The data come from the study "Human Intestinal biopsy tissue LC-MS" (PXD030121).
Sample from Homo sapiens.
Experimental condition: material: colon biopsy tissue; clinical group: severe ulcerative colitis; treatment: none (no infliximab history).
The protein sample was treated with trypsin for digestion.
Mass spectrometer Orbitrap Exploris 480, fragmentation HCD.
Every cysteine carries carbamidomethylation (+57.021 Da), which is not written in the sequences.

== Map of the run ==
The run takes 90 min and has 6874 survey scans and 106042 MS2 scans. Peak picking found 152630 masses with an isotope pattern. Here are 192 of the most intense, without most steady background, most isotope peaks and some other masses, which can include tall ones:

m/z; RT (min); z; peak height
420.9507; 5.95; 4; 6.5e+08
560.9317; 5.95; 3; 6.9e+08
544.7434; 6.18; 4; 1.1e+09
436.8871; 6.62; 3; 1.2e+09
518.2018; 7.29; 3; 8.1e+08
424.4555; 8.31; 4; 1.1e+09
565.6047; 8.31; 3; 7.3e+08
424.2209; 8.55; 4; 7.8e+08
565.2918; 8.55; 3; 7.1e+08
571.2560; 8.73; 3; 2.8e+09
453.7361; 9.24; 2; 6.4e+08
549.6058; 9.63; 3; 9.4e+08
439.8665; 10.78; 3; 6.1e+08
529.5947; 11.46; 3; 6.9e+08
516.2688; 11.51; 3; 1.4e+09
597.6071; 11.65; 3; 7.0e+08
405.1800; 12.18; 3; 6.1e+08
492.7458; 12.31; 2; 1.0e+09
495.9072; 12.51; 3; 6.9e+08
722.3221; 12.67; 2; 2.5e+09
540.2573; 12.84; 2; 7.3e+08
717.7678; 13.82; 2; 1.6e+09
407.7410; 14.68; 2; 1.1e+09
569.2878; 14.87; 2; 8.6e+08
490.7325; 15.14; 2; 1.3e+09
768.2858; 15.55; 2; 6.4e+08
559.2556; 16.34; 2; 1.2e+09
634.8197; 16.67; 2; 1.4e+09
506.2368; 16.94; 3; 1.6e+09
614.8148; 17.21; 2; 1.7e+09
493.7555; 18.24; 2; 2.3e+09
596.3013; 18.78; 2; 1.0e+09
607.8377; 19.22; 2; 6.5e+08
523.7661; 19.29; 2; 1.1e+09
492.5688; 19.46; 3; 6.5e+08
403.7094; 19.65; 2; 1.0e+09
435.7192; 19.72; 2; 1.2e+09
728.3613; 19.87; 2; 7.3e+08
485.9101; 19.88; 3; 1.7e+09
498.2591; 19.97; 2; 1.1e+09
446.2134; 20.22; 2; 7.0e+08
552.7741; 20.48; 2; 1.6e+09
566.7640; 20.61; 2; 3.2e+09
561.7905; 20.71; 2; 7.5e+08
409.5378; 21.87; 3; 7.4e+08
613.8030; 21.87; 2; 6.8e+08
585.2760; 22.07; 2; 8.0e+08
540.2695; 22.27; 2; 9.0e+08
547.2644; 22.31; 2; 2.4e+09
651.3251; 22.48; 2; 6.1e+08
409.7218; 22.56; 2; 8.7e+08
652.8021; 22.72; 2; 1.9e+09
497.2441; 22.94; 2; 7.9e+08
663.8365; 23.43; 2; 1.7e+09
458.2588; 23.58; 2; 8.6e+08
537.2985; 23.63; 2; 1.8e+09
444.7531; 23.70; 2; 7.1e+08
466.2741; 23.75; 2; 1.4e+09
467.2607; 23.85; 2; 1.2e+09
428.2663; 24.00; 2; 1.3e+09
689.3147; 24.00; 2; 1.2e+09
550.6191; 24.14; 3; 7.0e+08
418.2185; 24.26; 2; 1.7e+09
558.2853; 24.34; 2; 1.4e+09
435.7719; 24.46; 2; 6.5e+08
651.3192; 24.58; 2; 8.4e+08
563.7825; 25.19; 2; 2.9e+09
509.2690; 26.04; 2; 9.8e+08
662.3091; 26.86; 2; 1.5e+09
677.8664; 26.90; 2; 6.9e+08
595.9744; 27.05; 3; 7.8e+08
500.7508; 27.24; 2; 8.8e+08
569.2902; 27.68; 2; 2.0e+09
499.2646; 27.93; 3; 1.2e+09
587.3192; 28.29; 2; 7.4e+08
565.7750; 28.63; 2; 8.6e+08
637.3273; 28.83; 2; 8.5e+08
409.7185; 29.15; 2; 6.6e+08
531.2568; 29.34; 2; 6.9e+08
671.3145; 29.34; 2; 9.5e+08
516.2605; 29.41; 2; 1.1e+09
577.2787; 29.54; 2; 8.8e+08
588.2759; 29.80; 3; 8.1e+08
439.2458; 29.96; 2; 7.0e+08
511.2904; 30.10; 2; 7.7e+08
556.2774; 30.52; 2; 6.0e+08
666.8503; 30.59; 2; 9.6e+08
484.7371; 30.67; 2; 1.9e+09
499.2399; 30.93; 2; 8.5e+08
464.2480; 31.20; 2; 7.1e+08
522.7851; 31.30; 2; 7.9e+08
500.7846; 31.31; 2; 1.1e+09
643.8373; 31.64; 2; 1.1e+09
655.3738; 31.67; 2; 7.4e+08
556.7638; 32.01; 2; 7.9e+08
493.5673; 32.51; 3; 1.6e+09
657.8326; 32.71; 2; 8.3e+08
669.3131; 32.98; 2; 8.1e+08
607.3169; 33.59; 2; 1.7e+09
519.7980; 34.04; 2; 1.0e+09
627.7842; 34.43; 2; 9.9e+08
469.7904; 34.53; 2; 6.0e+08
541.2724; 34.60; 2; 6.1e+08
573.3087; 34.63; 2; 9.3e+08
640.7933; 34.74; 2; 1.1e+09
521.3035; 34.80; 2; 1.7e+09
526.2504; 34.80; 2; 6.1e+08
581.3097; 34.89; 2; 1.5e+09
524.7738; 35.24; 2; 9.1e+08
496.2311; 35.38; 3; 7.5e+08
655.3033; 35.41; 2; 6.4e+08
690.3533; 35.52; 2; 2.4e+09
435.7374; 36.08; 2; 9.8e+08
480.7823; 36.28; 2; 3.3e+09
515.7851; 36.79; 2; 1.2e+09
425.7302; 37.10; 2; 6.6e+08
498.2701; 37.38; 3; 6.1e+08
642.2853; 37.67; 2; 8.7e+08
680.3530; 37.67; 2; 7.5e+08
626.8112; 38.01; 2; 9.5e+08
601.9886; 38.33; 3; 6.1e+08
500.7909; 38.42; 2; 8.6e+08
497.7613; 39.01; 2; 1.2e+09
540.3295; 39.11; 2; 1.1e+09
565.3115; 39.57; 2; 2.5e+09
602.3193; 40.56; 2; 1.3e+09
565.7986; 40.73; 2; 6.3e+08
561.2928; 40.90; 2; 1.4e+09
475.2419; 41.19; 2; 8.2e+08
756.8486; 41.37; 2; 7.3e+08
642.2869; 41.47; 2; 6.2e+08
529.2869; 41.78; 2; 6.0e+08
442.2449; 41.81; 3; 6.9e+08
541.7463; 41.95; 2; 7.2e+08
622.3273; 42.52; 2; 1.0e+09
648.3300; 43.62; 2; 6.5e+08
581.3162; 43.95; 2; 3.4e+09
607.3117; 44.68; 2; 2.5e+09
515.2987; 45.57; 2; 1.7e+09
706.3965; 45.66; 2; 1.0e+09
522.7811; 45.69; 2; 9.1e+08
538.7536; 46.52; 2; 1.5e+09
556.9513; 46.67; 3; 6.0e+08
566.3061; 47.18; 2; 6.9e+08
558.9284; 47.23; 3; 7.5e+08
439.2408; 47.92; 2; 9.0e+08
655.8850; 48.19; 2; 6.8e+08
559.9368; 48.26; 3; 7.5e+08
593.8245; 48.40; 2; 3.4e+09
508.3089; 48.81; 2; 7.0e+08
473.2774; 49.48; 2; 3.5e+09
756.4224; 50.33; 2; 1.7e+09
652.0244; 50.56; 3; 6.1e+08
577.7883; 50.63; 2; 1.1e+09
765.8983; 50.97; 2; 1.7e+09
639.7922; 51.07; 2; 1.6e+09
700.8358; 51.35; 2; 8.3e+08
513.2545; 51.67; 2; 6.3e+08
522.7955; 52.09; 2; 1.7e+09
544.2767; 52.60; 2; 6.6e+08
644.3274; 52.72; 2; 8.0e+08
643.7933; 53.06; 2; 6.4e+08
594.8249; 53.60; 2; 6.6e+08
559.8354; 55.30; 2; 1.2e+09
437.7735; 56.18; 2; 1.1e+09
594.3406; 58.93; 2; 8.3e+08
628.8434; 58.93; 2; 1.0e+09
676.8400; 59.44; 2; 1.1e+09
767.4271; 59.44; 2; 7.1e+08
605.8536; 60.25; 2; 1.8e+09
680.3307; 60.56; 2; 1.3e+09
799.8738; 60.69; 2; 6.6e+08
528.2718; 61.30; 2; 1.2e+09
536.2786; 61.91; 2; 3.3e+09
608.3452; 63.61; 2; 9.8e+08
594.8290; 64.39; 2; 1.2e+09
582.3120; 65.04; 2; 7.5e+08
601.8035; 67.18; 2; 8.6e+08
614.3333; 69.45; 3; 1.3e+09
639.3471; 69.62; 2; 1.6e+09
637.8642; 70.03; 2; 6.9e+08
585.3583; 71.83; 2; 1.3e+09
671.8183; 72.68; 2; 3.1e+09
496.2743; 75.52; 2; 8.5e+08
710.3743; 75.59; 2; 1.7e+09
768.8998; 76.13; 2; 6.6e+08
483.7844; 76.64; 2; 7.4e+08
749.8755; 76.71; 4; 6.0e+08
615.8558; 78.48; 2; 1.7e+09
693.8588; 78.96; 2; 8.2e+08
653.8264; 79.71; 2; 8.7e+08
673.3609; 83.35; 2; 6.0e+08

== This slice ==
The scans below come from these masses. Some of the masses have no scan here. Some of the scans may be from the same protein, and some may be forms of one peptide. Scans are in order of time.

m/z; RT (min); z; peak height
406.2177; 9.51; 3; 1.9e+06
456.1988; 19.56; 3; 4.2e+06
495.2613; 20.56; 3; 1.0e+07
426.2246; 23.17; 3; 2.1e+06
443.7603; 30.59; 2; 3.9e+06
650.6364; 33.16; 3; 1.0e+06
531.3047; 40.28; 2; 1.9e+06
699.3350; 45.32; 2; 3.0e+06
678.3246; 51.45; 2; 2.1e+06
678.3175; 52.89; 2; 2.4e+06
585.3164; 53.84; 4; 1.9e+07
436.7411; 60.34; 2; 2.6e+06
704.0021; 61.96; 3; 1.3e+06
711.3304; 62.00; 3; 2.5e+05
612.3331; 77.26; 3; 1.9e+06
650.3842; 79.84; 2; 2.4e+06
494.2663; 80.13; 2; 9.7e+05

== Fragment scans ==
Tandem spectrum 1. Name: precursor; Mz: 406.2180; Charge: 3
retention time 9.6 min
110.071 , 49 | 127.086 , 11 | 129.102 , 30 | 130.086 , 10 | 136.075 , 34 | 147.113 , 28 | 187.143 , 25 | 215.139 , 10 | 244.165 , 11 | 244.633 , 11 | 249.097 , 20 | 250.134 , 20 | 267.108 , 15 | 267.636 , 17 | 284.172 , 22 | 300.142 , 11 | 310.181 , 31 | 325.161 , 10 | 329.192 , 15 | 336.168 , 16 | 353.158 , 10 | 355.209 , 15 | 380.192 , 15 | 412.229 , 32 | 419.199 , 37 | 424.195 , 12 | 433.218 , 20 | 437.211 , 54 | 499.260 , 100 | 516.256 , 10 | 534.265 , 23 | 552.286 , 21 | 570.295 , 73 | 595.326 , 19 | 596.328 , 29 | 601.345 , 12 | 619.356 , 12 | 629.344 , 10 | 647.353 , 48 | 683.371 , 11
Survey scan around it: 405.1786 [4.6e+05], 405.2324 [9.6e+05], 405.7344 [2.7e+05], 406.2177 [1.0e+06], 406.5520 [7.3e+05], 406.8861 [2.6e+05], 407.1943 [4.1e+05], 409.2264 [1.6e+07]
Top hit: EHLGPLASGAHK
Assignment confidence: 99%
Ion assignments: y1 (147.113), y2 (284.172), y3 (355.209), y4 (412.229), y5 (499.260), y5^2 (250.134), y6 (570.295), y7 (683.371), b2 (267.108), b3 (380.192), b4 (437.211), b5 (534.265), b5^2 (267.636), b6 (647.353), y1-18 (129.102), y1-17 (130.086), y6-18 (552.286), b2-18 (249.097), b4-18 (419.199), b5-18 (516.256), b6-18 (629.344), a6 (619.356), int. SGAH (353.158), Imm-H (110.071)

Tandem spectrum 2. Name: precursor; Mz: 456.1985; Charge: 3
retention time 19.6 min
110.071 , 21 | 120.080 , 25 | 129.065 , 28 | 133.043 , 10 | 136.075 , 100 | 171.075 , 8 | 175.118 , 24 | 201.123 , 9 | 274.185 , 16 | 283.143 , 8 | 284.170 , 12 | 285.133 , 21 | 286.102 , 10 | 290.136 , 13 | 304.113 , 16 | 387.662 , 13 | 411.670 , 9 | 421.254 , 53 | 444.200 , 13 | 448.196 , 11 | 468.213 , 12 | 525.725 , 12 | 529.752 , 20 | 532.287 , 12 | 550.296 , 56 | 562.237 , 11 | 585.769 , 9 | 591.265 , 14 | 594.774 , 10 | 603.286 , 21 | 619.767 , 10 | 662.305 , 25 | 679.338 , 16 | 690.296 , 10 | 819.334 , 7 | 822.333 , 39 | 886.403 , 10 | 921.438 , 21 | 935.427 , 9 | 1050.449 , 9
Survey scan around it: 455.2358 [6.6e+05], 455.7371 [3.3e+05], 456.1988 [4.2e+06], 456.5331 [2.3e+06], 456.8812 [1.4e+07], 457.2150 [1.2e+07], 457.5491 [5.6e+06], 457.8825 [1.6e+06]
Top hit: GASTDICAFCHK
Assignment confidence: 99%
Ion assignments: y2 (284.170), y3 (444.200), y4 (591.265), y5 (662.305), y6 (822.333), y6^2 (411.670), y7 (935.427), y7^2 (468.213), y8 (1050.449), y8^2 (525.725), y10^2 (619.767), b2 (129.065), int. STD-18 (286.102), int. STD (304.113), Imm-H (110.071), Imm-F (120.080), Imm-C(cam) (133.043)

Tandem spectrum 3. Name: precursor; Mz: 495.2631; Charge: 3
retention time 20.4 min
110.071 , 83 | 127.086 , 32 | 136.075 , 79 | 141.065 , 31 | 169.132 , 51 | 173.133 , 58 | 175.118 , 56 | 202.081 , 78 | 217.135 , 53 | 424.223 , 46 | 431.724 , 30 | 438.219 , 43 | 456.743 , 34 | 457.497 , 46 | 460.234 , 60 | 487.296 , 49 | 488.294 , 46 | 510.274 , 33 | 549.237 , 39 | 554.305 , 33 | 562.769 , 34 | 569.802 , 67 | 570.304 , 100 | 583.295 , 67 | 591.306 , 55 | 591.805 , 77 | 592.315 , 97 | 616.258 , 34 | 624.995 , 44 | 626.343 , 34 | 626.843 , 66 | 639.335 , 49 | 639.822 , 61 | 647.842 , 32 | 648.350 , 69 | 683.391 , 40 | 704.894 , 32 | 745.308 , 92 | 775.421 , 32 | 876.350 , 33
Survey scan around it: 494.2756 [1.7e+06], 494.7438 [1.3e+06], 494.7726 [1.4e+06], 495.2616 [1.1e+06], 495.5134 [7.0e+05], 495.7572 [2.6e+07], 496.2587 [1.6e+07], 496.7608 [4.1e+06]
Top hit: SNVTAVHK[+43.0058]ANIMR
Assignment confidence: 40%
Ion assignments: y1 (175.118), y6 (775.421), y7^2 (456.743), y10^2 (592.315), b2 (202.081), b8-18^2 (431.724), Imm-H (110.071)

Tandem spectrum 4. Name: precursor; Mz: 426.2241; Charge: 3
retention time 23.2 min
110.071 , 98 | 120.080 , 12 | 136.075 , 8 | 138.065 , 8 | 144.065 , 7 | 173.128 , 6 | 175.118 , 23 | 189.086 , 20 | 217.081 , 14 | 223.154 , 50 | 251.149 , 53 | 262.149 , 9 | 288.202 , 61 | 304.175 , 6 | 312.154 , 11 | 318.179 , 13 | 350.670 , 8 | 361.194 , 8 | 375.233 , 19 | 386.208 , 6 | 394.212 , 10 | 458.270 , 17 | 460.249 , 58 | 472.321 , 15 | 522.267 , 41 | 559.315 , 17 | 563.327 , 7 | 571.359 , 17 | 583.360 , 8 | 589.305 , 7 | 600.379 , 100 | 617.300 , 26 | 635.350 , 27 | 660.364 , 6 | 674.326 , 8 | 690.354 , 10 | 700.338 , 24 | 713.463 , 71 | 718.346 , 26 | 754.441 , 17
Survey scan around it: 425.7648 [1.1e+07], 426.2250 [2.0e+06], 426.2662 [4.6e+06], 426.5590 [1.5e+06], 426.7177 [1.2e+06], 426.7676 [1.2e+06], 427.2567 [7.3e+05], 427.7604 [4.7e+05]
Top hit: FRPSETVGDLR
Assignment confidence: 99%
Ion assignments: y1 (175.118), y2 (288.202), y4 (460.249), y5 (559.315), y6 (660.364), b2 (304.175), b5 (617.300), b6 (718.346), b6-18 (700.338), b6-18^2 (350.670), a5 (589.305), a6 (690.354), Imm-F (120.080)

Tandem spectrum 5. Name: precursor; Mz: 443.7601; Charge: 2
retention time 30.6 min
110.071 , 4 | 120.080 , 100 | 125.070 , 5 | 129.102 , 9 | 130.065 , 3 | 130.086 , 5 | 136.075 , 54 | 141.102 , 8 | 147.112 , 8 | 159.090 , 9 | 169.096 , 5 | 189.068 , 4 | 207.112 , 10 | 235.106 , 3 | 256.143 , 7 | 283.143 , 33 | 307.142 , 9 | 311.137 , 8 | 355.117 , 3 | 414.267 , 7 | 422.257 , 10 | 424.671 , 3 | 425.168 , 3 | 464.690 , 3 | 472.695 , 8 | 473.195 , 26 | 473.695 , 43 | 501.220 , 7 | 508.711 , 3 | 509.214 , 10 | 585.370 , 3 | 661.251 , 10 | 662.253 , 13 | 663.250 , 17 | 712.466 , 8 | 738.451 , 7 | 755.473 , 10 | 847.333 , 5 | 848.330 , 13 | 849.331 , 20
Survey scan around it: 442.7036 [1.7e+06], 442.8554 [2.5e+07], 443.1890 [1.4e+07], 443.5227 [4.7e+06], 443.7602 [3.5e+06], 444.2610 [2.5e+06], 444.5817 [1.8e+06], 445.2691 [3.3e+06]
Top hit: MGLK[+43.0058]GPLK
Assignment confidence: 40%
Ion assignments: y1 (147.112), y4 (414.267), y5 (585.370), y7 (755.473), b2 (189.068), y1-18 (129.102), y1-17 (130.086), y7-17 (738.451)

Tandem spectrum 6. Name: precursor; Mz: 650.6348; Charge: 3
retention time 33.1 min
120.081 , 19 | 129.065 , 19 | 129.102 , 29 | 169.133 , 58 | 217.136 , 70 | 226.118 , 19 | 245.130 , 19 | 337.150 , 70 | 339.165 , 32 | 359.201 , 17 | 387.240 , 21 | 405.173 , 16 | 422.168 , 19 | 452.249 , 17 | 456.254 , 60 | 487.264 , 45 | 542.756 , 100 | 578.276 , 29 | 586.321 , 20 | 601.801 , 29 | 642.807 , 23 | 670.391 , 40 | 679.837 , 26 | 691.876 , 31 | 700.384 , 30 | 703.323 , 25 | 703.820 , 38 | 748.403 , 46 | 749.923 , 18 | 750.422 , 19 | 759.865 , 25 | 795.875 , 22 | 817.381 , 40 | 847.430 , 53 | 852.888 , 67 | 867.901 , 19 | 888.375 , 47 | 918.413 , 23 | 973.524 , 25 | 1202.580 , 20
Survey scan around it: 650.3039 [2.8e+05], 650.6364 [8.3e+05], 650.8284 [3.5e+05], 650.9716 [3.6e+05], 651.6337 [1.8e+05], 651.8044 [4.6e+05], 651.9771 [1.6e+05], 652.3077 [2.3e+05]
Top hit: GASTDICAFCHK[+43.0058]TVSPR
Assignment confidence: 35%
Ion assignments: y3 (359.201), y11^2 (703.323), y12^2 (759.865), y13^2 (817.381), y14^2 (867.901), b2 (129.065), Imm-F (120.081), y11^2 13C (703.820)

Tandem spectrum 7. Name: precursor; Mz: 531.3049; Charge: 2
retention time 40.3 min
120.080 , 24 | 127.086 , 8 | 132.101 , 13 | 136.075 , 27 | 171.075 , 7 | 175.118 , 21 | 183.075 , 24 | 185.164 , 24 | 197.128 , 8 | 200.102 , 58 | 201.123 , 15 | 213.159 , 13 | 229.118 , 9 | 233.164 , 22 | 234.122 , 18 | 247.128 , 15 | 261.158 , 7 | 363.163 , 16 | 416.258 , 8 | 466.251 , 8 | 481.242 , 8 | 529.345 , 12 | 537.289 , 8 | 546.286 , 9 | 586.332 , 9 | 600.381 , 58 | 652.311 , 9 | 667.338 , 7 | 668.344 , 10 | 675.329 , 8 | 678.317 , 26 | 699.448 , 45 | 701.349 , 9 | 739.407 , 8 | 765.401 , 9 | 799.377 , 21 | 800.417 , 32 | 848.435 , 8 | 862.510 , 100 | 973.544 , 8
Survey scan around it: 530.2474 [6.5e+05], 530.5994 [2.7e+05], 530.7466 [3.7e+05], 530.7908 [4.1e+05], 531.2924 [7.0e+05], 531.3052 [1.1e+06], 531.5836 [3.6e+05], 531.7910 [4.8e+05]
Top hit: AQYVALLQR
Assignment confidence: 99%
Ion assignments: y1 (175.118), y3 (416.258), y4 (529.345), y5 (600.381), y6 (699.448), y7 (862.510), b2 (200.102), b3 (363.163), y8-17 (973.544), b2-17 (183.075), Imm-Y (136.075)

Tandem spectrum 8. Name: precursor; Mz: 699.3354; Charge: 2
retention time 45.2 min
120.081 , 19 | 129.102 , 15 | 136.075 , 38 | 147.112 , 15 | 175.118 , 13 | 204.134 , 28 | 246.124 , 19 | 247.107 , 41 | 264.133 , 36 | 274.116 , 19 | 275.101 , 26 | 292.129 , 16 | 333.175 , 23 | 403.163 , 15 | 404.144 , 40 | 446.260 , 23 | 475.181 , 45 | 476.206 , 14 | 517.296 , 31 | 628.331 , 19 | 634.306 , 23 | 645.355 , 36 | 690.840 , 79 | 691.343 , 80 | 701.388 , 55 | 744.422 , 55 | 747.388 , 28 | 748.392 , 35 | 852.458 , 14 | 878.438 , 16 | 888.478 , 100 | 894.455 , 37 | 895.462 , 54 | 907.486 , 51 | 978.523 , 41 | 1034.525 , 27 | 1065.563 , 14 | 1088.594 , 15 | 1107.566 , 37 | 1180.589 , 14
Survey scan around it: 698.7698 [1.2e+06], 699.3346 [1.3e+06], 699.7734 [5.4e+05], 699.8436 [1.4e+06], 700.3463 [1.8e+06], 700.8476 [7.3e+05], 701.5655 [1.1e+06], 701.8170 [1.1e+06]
Top hit: MSDGLFLQK[+43.0058]CR
Assignment confidence: 40%
Ion assignments: y1 (175.118), y4 (634.306), y5 (747.388), y6 (894.455), Imm-F (120.081)

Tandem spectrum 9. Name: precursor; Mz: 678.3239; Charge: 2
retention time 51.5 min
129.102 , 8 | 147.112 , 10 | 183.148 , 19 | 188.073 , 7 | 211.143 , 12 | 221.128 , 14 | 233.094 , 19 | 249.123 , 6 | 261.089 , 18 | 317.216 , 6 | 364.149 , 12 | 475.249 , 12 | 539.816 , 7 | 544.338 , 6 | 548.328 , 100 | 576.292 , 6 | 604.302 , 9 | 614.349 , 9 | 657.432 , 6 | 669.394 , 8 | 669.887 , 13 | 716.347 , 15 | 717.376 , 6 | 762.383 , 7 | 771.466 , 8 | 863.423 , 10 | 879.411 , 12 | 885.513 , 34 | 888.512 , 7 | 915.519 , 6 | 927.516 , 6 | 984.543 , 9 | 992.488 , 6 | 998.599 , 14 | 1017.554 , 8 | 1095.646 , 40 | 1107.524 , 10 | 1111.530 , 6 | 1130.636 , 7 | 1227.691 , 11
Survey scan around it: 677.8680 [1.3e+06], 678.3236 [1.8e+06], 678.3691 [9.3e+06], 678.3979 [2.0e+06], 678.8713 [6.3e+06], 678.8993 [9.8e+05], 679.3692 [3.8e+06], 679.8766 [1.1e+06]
Top hit: TFDLYANVRPC
Assignment confidence: 80%
Ion assignments: y6 (716.347), y7 (879.411), y8 (992.488), y9 (1107.524), b2 (249.123), b3 (364.149), a2 (221.128)

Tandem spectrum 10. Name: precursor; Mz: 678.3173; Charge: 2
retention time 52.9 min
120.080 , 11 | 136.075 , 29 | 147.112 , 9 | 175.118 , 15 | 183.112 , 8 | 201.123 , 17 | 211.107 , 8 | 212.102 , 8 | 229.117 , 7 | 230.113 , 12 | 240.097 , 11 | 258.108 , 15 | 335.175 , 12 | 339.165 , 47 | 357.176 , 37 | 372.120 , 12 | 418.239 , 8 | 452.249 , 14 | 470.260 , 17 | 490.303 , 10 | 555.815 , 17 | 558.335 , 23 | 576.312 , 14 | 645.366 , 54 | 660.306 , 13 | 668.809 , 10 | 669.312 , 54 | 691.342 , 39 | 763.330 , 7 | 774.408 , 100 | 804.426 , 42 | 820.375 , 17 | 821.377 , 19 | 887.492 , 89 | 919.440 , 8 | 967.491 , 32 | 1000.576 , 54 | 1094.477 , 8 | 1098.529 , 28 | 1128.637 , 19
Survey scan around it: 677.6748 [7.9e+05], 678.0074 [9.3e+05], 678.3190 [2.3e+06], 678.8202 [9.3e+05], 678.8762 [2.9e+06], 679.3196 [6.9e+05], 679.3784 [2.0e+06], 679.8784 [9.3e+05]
Top hit: QEMYIDLQGMK
Assignment confidence: 99%
Ion assignments: y1 (147.112), y3 (335.175), y5 (576.312), y6 (691.342), y7 (804.426), y8 (967.491), y9 (1098.529), b2 (258.108), b2-18 (240.097), b3-17 (372.120), a2 (230.113), parent-18^2 (669.312), int. DLQ (357.176), int. IDLQ (470.260), Imm-Y (136.075)

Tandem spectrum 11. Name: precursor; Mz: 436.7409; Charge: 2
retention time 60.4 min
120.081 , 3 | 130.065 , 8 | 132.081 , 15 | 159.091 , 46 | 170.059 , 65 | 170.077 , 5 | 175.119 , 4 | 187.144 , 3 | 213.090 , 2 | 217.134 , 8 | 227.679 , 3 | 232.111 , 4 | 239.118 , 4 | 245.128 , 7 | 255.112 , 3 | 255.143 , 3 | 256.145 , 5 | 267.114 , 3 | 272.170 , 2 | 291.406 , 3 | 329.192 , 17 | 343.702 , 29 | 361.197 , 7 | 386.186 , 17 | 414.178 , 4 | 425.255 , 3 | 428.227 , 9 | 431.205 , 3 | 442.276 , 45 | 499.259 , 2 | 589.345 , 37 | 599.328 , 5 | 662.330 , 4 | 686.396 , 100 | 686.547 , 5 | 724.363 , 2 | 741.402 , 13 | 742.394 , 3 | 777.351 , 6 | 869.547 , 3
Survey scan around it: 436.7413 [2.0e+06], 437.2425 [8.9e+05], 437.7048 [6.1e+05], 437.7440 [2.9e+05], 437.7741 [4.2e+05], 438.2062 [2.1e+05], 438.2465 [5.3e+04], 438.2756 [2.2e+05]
Top hit: WPFLGPR
Assignment confidence: 99%
Ion assignments: y1 (175.119), y2 (272.170), y3 (329.192), y4 (442.276), y5 (589.345), y6 (686.396), y6^2 (343.702), b3 (431.205), y2-17 (255.143), y4-17 (425.255), a2 (256.145), parent-17^2 (428.227), int. PF-28 (217.134), int. PF (245.128), Imm-F (120.081), Imm-W (159.091)

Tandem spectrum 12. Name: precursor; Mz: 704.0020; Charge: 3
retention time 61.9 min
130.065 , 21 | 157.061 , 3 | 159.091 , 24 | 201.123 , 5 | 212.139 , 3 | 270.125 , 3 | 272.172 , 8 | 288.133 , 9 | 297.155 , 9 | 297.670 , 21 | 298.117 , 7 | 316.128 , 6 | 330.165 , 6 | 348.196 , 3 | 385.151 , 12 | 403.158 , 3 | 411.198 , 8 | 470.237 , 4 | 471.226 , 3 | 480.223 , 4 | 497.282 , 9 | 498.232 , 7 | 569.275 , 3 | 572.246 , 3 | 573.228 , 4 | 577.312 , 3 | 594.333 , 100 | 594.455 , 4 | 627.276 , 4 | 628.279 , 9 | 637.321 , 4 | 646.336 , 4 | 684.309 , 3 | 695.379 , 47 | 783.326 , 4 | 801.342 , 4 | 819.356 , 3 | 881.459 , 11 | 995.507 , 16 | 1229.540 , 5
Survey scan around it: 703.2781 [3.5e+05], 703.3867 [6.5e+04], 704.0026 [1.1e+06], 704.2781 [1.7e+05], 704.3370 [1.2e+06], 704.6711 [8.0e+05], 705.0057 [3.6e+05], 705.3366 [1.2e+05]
Top hit: EWSLESSPAQNWTPPQPR
Assignment confidence: 99%
Ion assignments: y2 (272.172), y4 (497.282), y5 (594.333), y5^2 (297.670), y6 (695.379), y6^2 (348.196), y7 (881.459), y8 (995.507), y11^2 (646.336), b2 (316.128), b3 (403.158), b7 (819.356), b11 (1229.540), y5-17 (577.312), y11-18^2 (637.321), b2-18 (298.117), b3-18 (385.151), b4-18 (498.232), b5-18 (627.276), b7-18 (801.342), a2 (288.133), int. SL (201.123), int. PAQ (297.155), int. SLE (330.165), int. PAQN (411.198), Imm-W (159.091)

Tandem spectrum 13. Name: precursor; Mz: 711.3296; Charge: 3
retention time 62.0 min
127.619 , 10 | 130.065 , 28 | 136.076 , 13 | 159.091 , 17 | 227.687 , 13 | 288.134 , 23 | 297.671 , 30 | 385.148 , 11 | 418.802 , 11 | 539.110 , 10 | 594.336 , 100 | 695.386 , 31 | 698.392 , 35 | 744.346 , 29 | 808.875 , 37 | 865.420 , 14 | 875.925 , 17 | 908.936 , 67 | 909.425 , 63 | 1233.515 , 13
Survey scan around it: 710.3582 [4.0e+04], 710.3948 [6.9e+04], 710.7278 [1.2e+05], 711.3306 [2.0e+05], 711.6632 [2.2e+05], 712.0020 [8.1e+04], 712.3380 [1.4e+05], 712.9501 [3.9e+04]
Top hit: EWSLESSPAQNWTPPQPR with a sodium ion in place of a proton (+21.982 Da) (unlocalised)
Assignment confidence: 40%
Ion assignments: y5 (594.336), y5^2 (297.671), y6 (695.386), y14^2 (808.875), y15^2 (865.420), y16^2 (908.936), b3-18 (385.148), b11-18 (1233.515), a2 (288.134), Imm-W (159.091)

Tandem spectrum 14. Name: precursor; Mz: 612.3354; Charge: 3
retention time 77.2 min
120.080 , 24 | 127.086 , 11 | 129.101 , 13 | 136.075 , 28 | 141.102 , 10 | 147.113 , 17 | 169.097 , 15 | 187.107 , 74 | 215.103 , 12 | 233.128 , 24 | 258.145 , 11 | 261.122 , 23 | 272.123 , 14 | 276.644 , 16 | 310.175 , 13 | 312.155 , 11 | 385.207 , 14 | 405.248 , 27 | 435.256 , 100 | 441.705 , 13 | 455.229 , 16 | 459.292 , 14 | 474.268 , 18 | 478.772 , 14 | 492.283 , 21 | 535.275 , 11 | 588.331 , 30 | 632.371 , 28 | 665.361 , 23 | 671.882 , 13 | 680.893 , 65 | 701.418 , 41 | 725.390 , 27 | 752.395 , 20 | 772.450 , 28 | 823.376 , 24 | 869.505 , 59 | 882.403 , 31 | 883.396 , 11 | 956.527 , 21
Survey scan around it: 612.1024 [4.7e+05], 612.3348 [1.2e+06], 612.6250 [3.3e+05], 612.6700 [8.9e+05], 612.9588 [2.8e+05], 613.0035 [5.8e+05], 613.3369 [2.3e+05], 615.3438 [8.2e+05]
Top hit: DVPYPPPLSPAIEAIQK
Assignment confidence: 99%
Ion assignments: y1 (147.113), y4 (459.292), y5 (588.331), y6 (701.418), y7 (772.450), y8 (869.505), y8^2 (435.256), y9 (956.527), y9^2 (478.772), y12^2 (632.371), y13^2 (680.893), b2 (215.103), b3 (312.155), y1-18 (129.101), y2-17 (258.145), y13-18^2 (671.882), a2 (187.107), int. PA-28 (141.102), int. PA (169.097), int. PY-28 (233.128), int. PY (261.122), int. AIEA (385.207), int. PPPL (405.248), int. PYPP (455.229), int. PPPLS (492.283), int. PYPPPL (665.361), Imm-Y (136.075)

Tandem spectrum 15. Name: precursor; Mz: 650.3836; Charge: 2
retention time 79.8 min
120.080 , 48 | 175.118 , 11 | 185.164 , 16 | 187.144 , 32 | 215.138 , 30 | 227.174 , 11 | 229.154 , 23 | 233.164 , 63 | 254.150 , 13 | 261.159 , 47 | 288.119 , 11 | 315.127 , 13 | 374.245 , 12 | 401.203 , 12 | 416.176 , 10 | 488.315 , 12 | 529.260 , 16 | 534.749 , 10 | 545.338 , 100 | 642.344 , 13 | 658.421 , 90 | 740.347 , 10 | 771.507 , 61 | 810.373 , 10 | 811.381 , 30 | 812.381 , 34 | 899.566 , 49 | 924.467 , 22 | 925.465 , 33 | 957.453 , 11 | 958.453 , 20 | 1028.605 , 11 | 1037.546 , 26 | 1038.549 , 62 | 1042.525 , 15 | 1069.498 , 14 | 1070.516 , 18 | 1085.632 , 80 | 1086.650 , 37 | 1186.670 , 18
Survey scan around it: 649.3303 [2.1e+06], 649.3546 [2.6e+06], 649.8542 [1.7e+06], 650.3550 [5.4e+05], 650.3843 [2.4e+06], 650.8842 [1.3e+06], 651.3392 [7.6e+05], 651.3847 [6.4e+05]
Top hit: LTGEQLLGSLLR
Assignment confidence: 99%
Ion assignments: y1 (175.118), y4 (488.315), y5 (545.338), y6 (658.421), y7 (771.507), y8 (899.566), y9 (1028.605), y10 (1085.632), y11 (1186.670), b2 (215.138), b4 (401.203), b5 (529.260), b6 (642.344), b3-18 (254.150), a2 (187.144), int. LL (227.174), int. TGE (288.119), int. GEQ (315.127), int. TGEQ (416.176)

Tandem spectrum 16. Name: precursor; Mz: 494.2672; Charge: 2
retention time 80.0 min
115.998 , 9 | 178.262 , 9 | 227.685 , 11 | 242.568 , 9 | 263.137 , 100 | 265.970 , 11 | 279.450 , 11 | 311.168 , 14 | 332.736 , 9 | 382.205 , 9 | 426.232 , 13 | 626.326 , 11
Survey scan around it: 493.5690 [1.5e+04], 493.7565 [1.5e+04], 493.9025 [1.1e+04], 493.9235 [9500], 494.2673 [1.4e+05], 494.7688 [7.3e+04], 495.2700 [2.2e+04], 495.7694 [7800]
Top hit: APAAAPFVPF
Assignment confidence: 85%
Ion assignments: y2 (263.137), b4 (311.168), b5 (382.205), b7 (626.326)

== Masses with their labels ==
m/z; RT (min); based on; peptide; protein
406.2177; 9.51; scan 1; EHLGPLASGAHK; LEFTY1 (or a close relative)
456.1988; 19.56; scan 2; GASTDICAFCHK; FBLIM1
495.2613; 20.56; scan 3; SNVTAVHK[+43.0058]ANIMR (only a guess); IDH3A, if the peptide is right
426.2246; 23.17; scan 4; FRPSETVGDLR; ASPSCR1
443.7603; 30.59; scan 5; MGLK[+43.0058]GPLK (only a guess); IDH3A, if the peptide is right
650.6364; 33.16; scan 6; GASTDICAFCHK[+43.0058]TVSPR (only a guess); FBLIM1, if the peptide is right
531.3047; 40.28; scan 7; AQYVALLQR; LEFTY1
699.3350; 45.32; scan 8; MSDGLFLQK[+43.0058]CR (only a guess); IDH3A, if the peptide is right
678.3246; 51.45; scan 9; TFDLYANVRPC (uncertain); IDH3A, if the peptide is right
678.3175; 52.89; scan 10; QEMYIDLQGMK; LEFTY1 (or a close relative)
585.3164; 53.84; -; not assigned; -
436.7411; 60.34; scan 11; WPFLGPR; LEFTY1 (or a close relative)
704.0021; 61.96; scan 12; EWSLESSPAQNWTPPQPR; ARFGAP1
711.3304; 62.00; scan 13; EWSLESSPAQNWTPPQPR with a sodium ion in place of a proton (+21.982 Da); the site is not settled (only a guess); ARFGAP1, if the peptide is right
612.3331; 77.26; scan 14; DVPYPPPLSPAIEAIQK; PTGR2
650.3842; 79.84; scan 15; LTGEQLLGSLLR; LEFTY1
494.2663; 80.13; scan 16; APAAAPFVPF; ASPSCR1

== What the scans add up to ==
- Scans 1, 7, 10, 11 and 15: 5 peptides of Left-right determination factor 1 (LEFTY1, O75610). These scans cover residues 22-33, 59-67, 206-217, 266-276 and 308-314 of its 366 residues. 3 of the peptides could also come from a close relative.
- Scans 4 and 16: 2 peptides of Tether containing UBX domain for GLUT4 (ASPSCR1, Q9BZE9). These scans cover residues 236-245 and 407-417 of its 553 residues.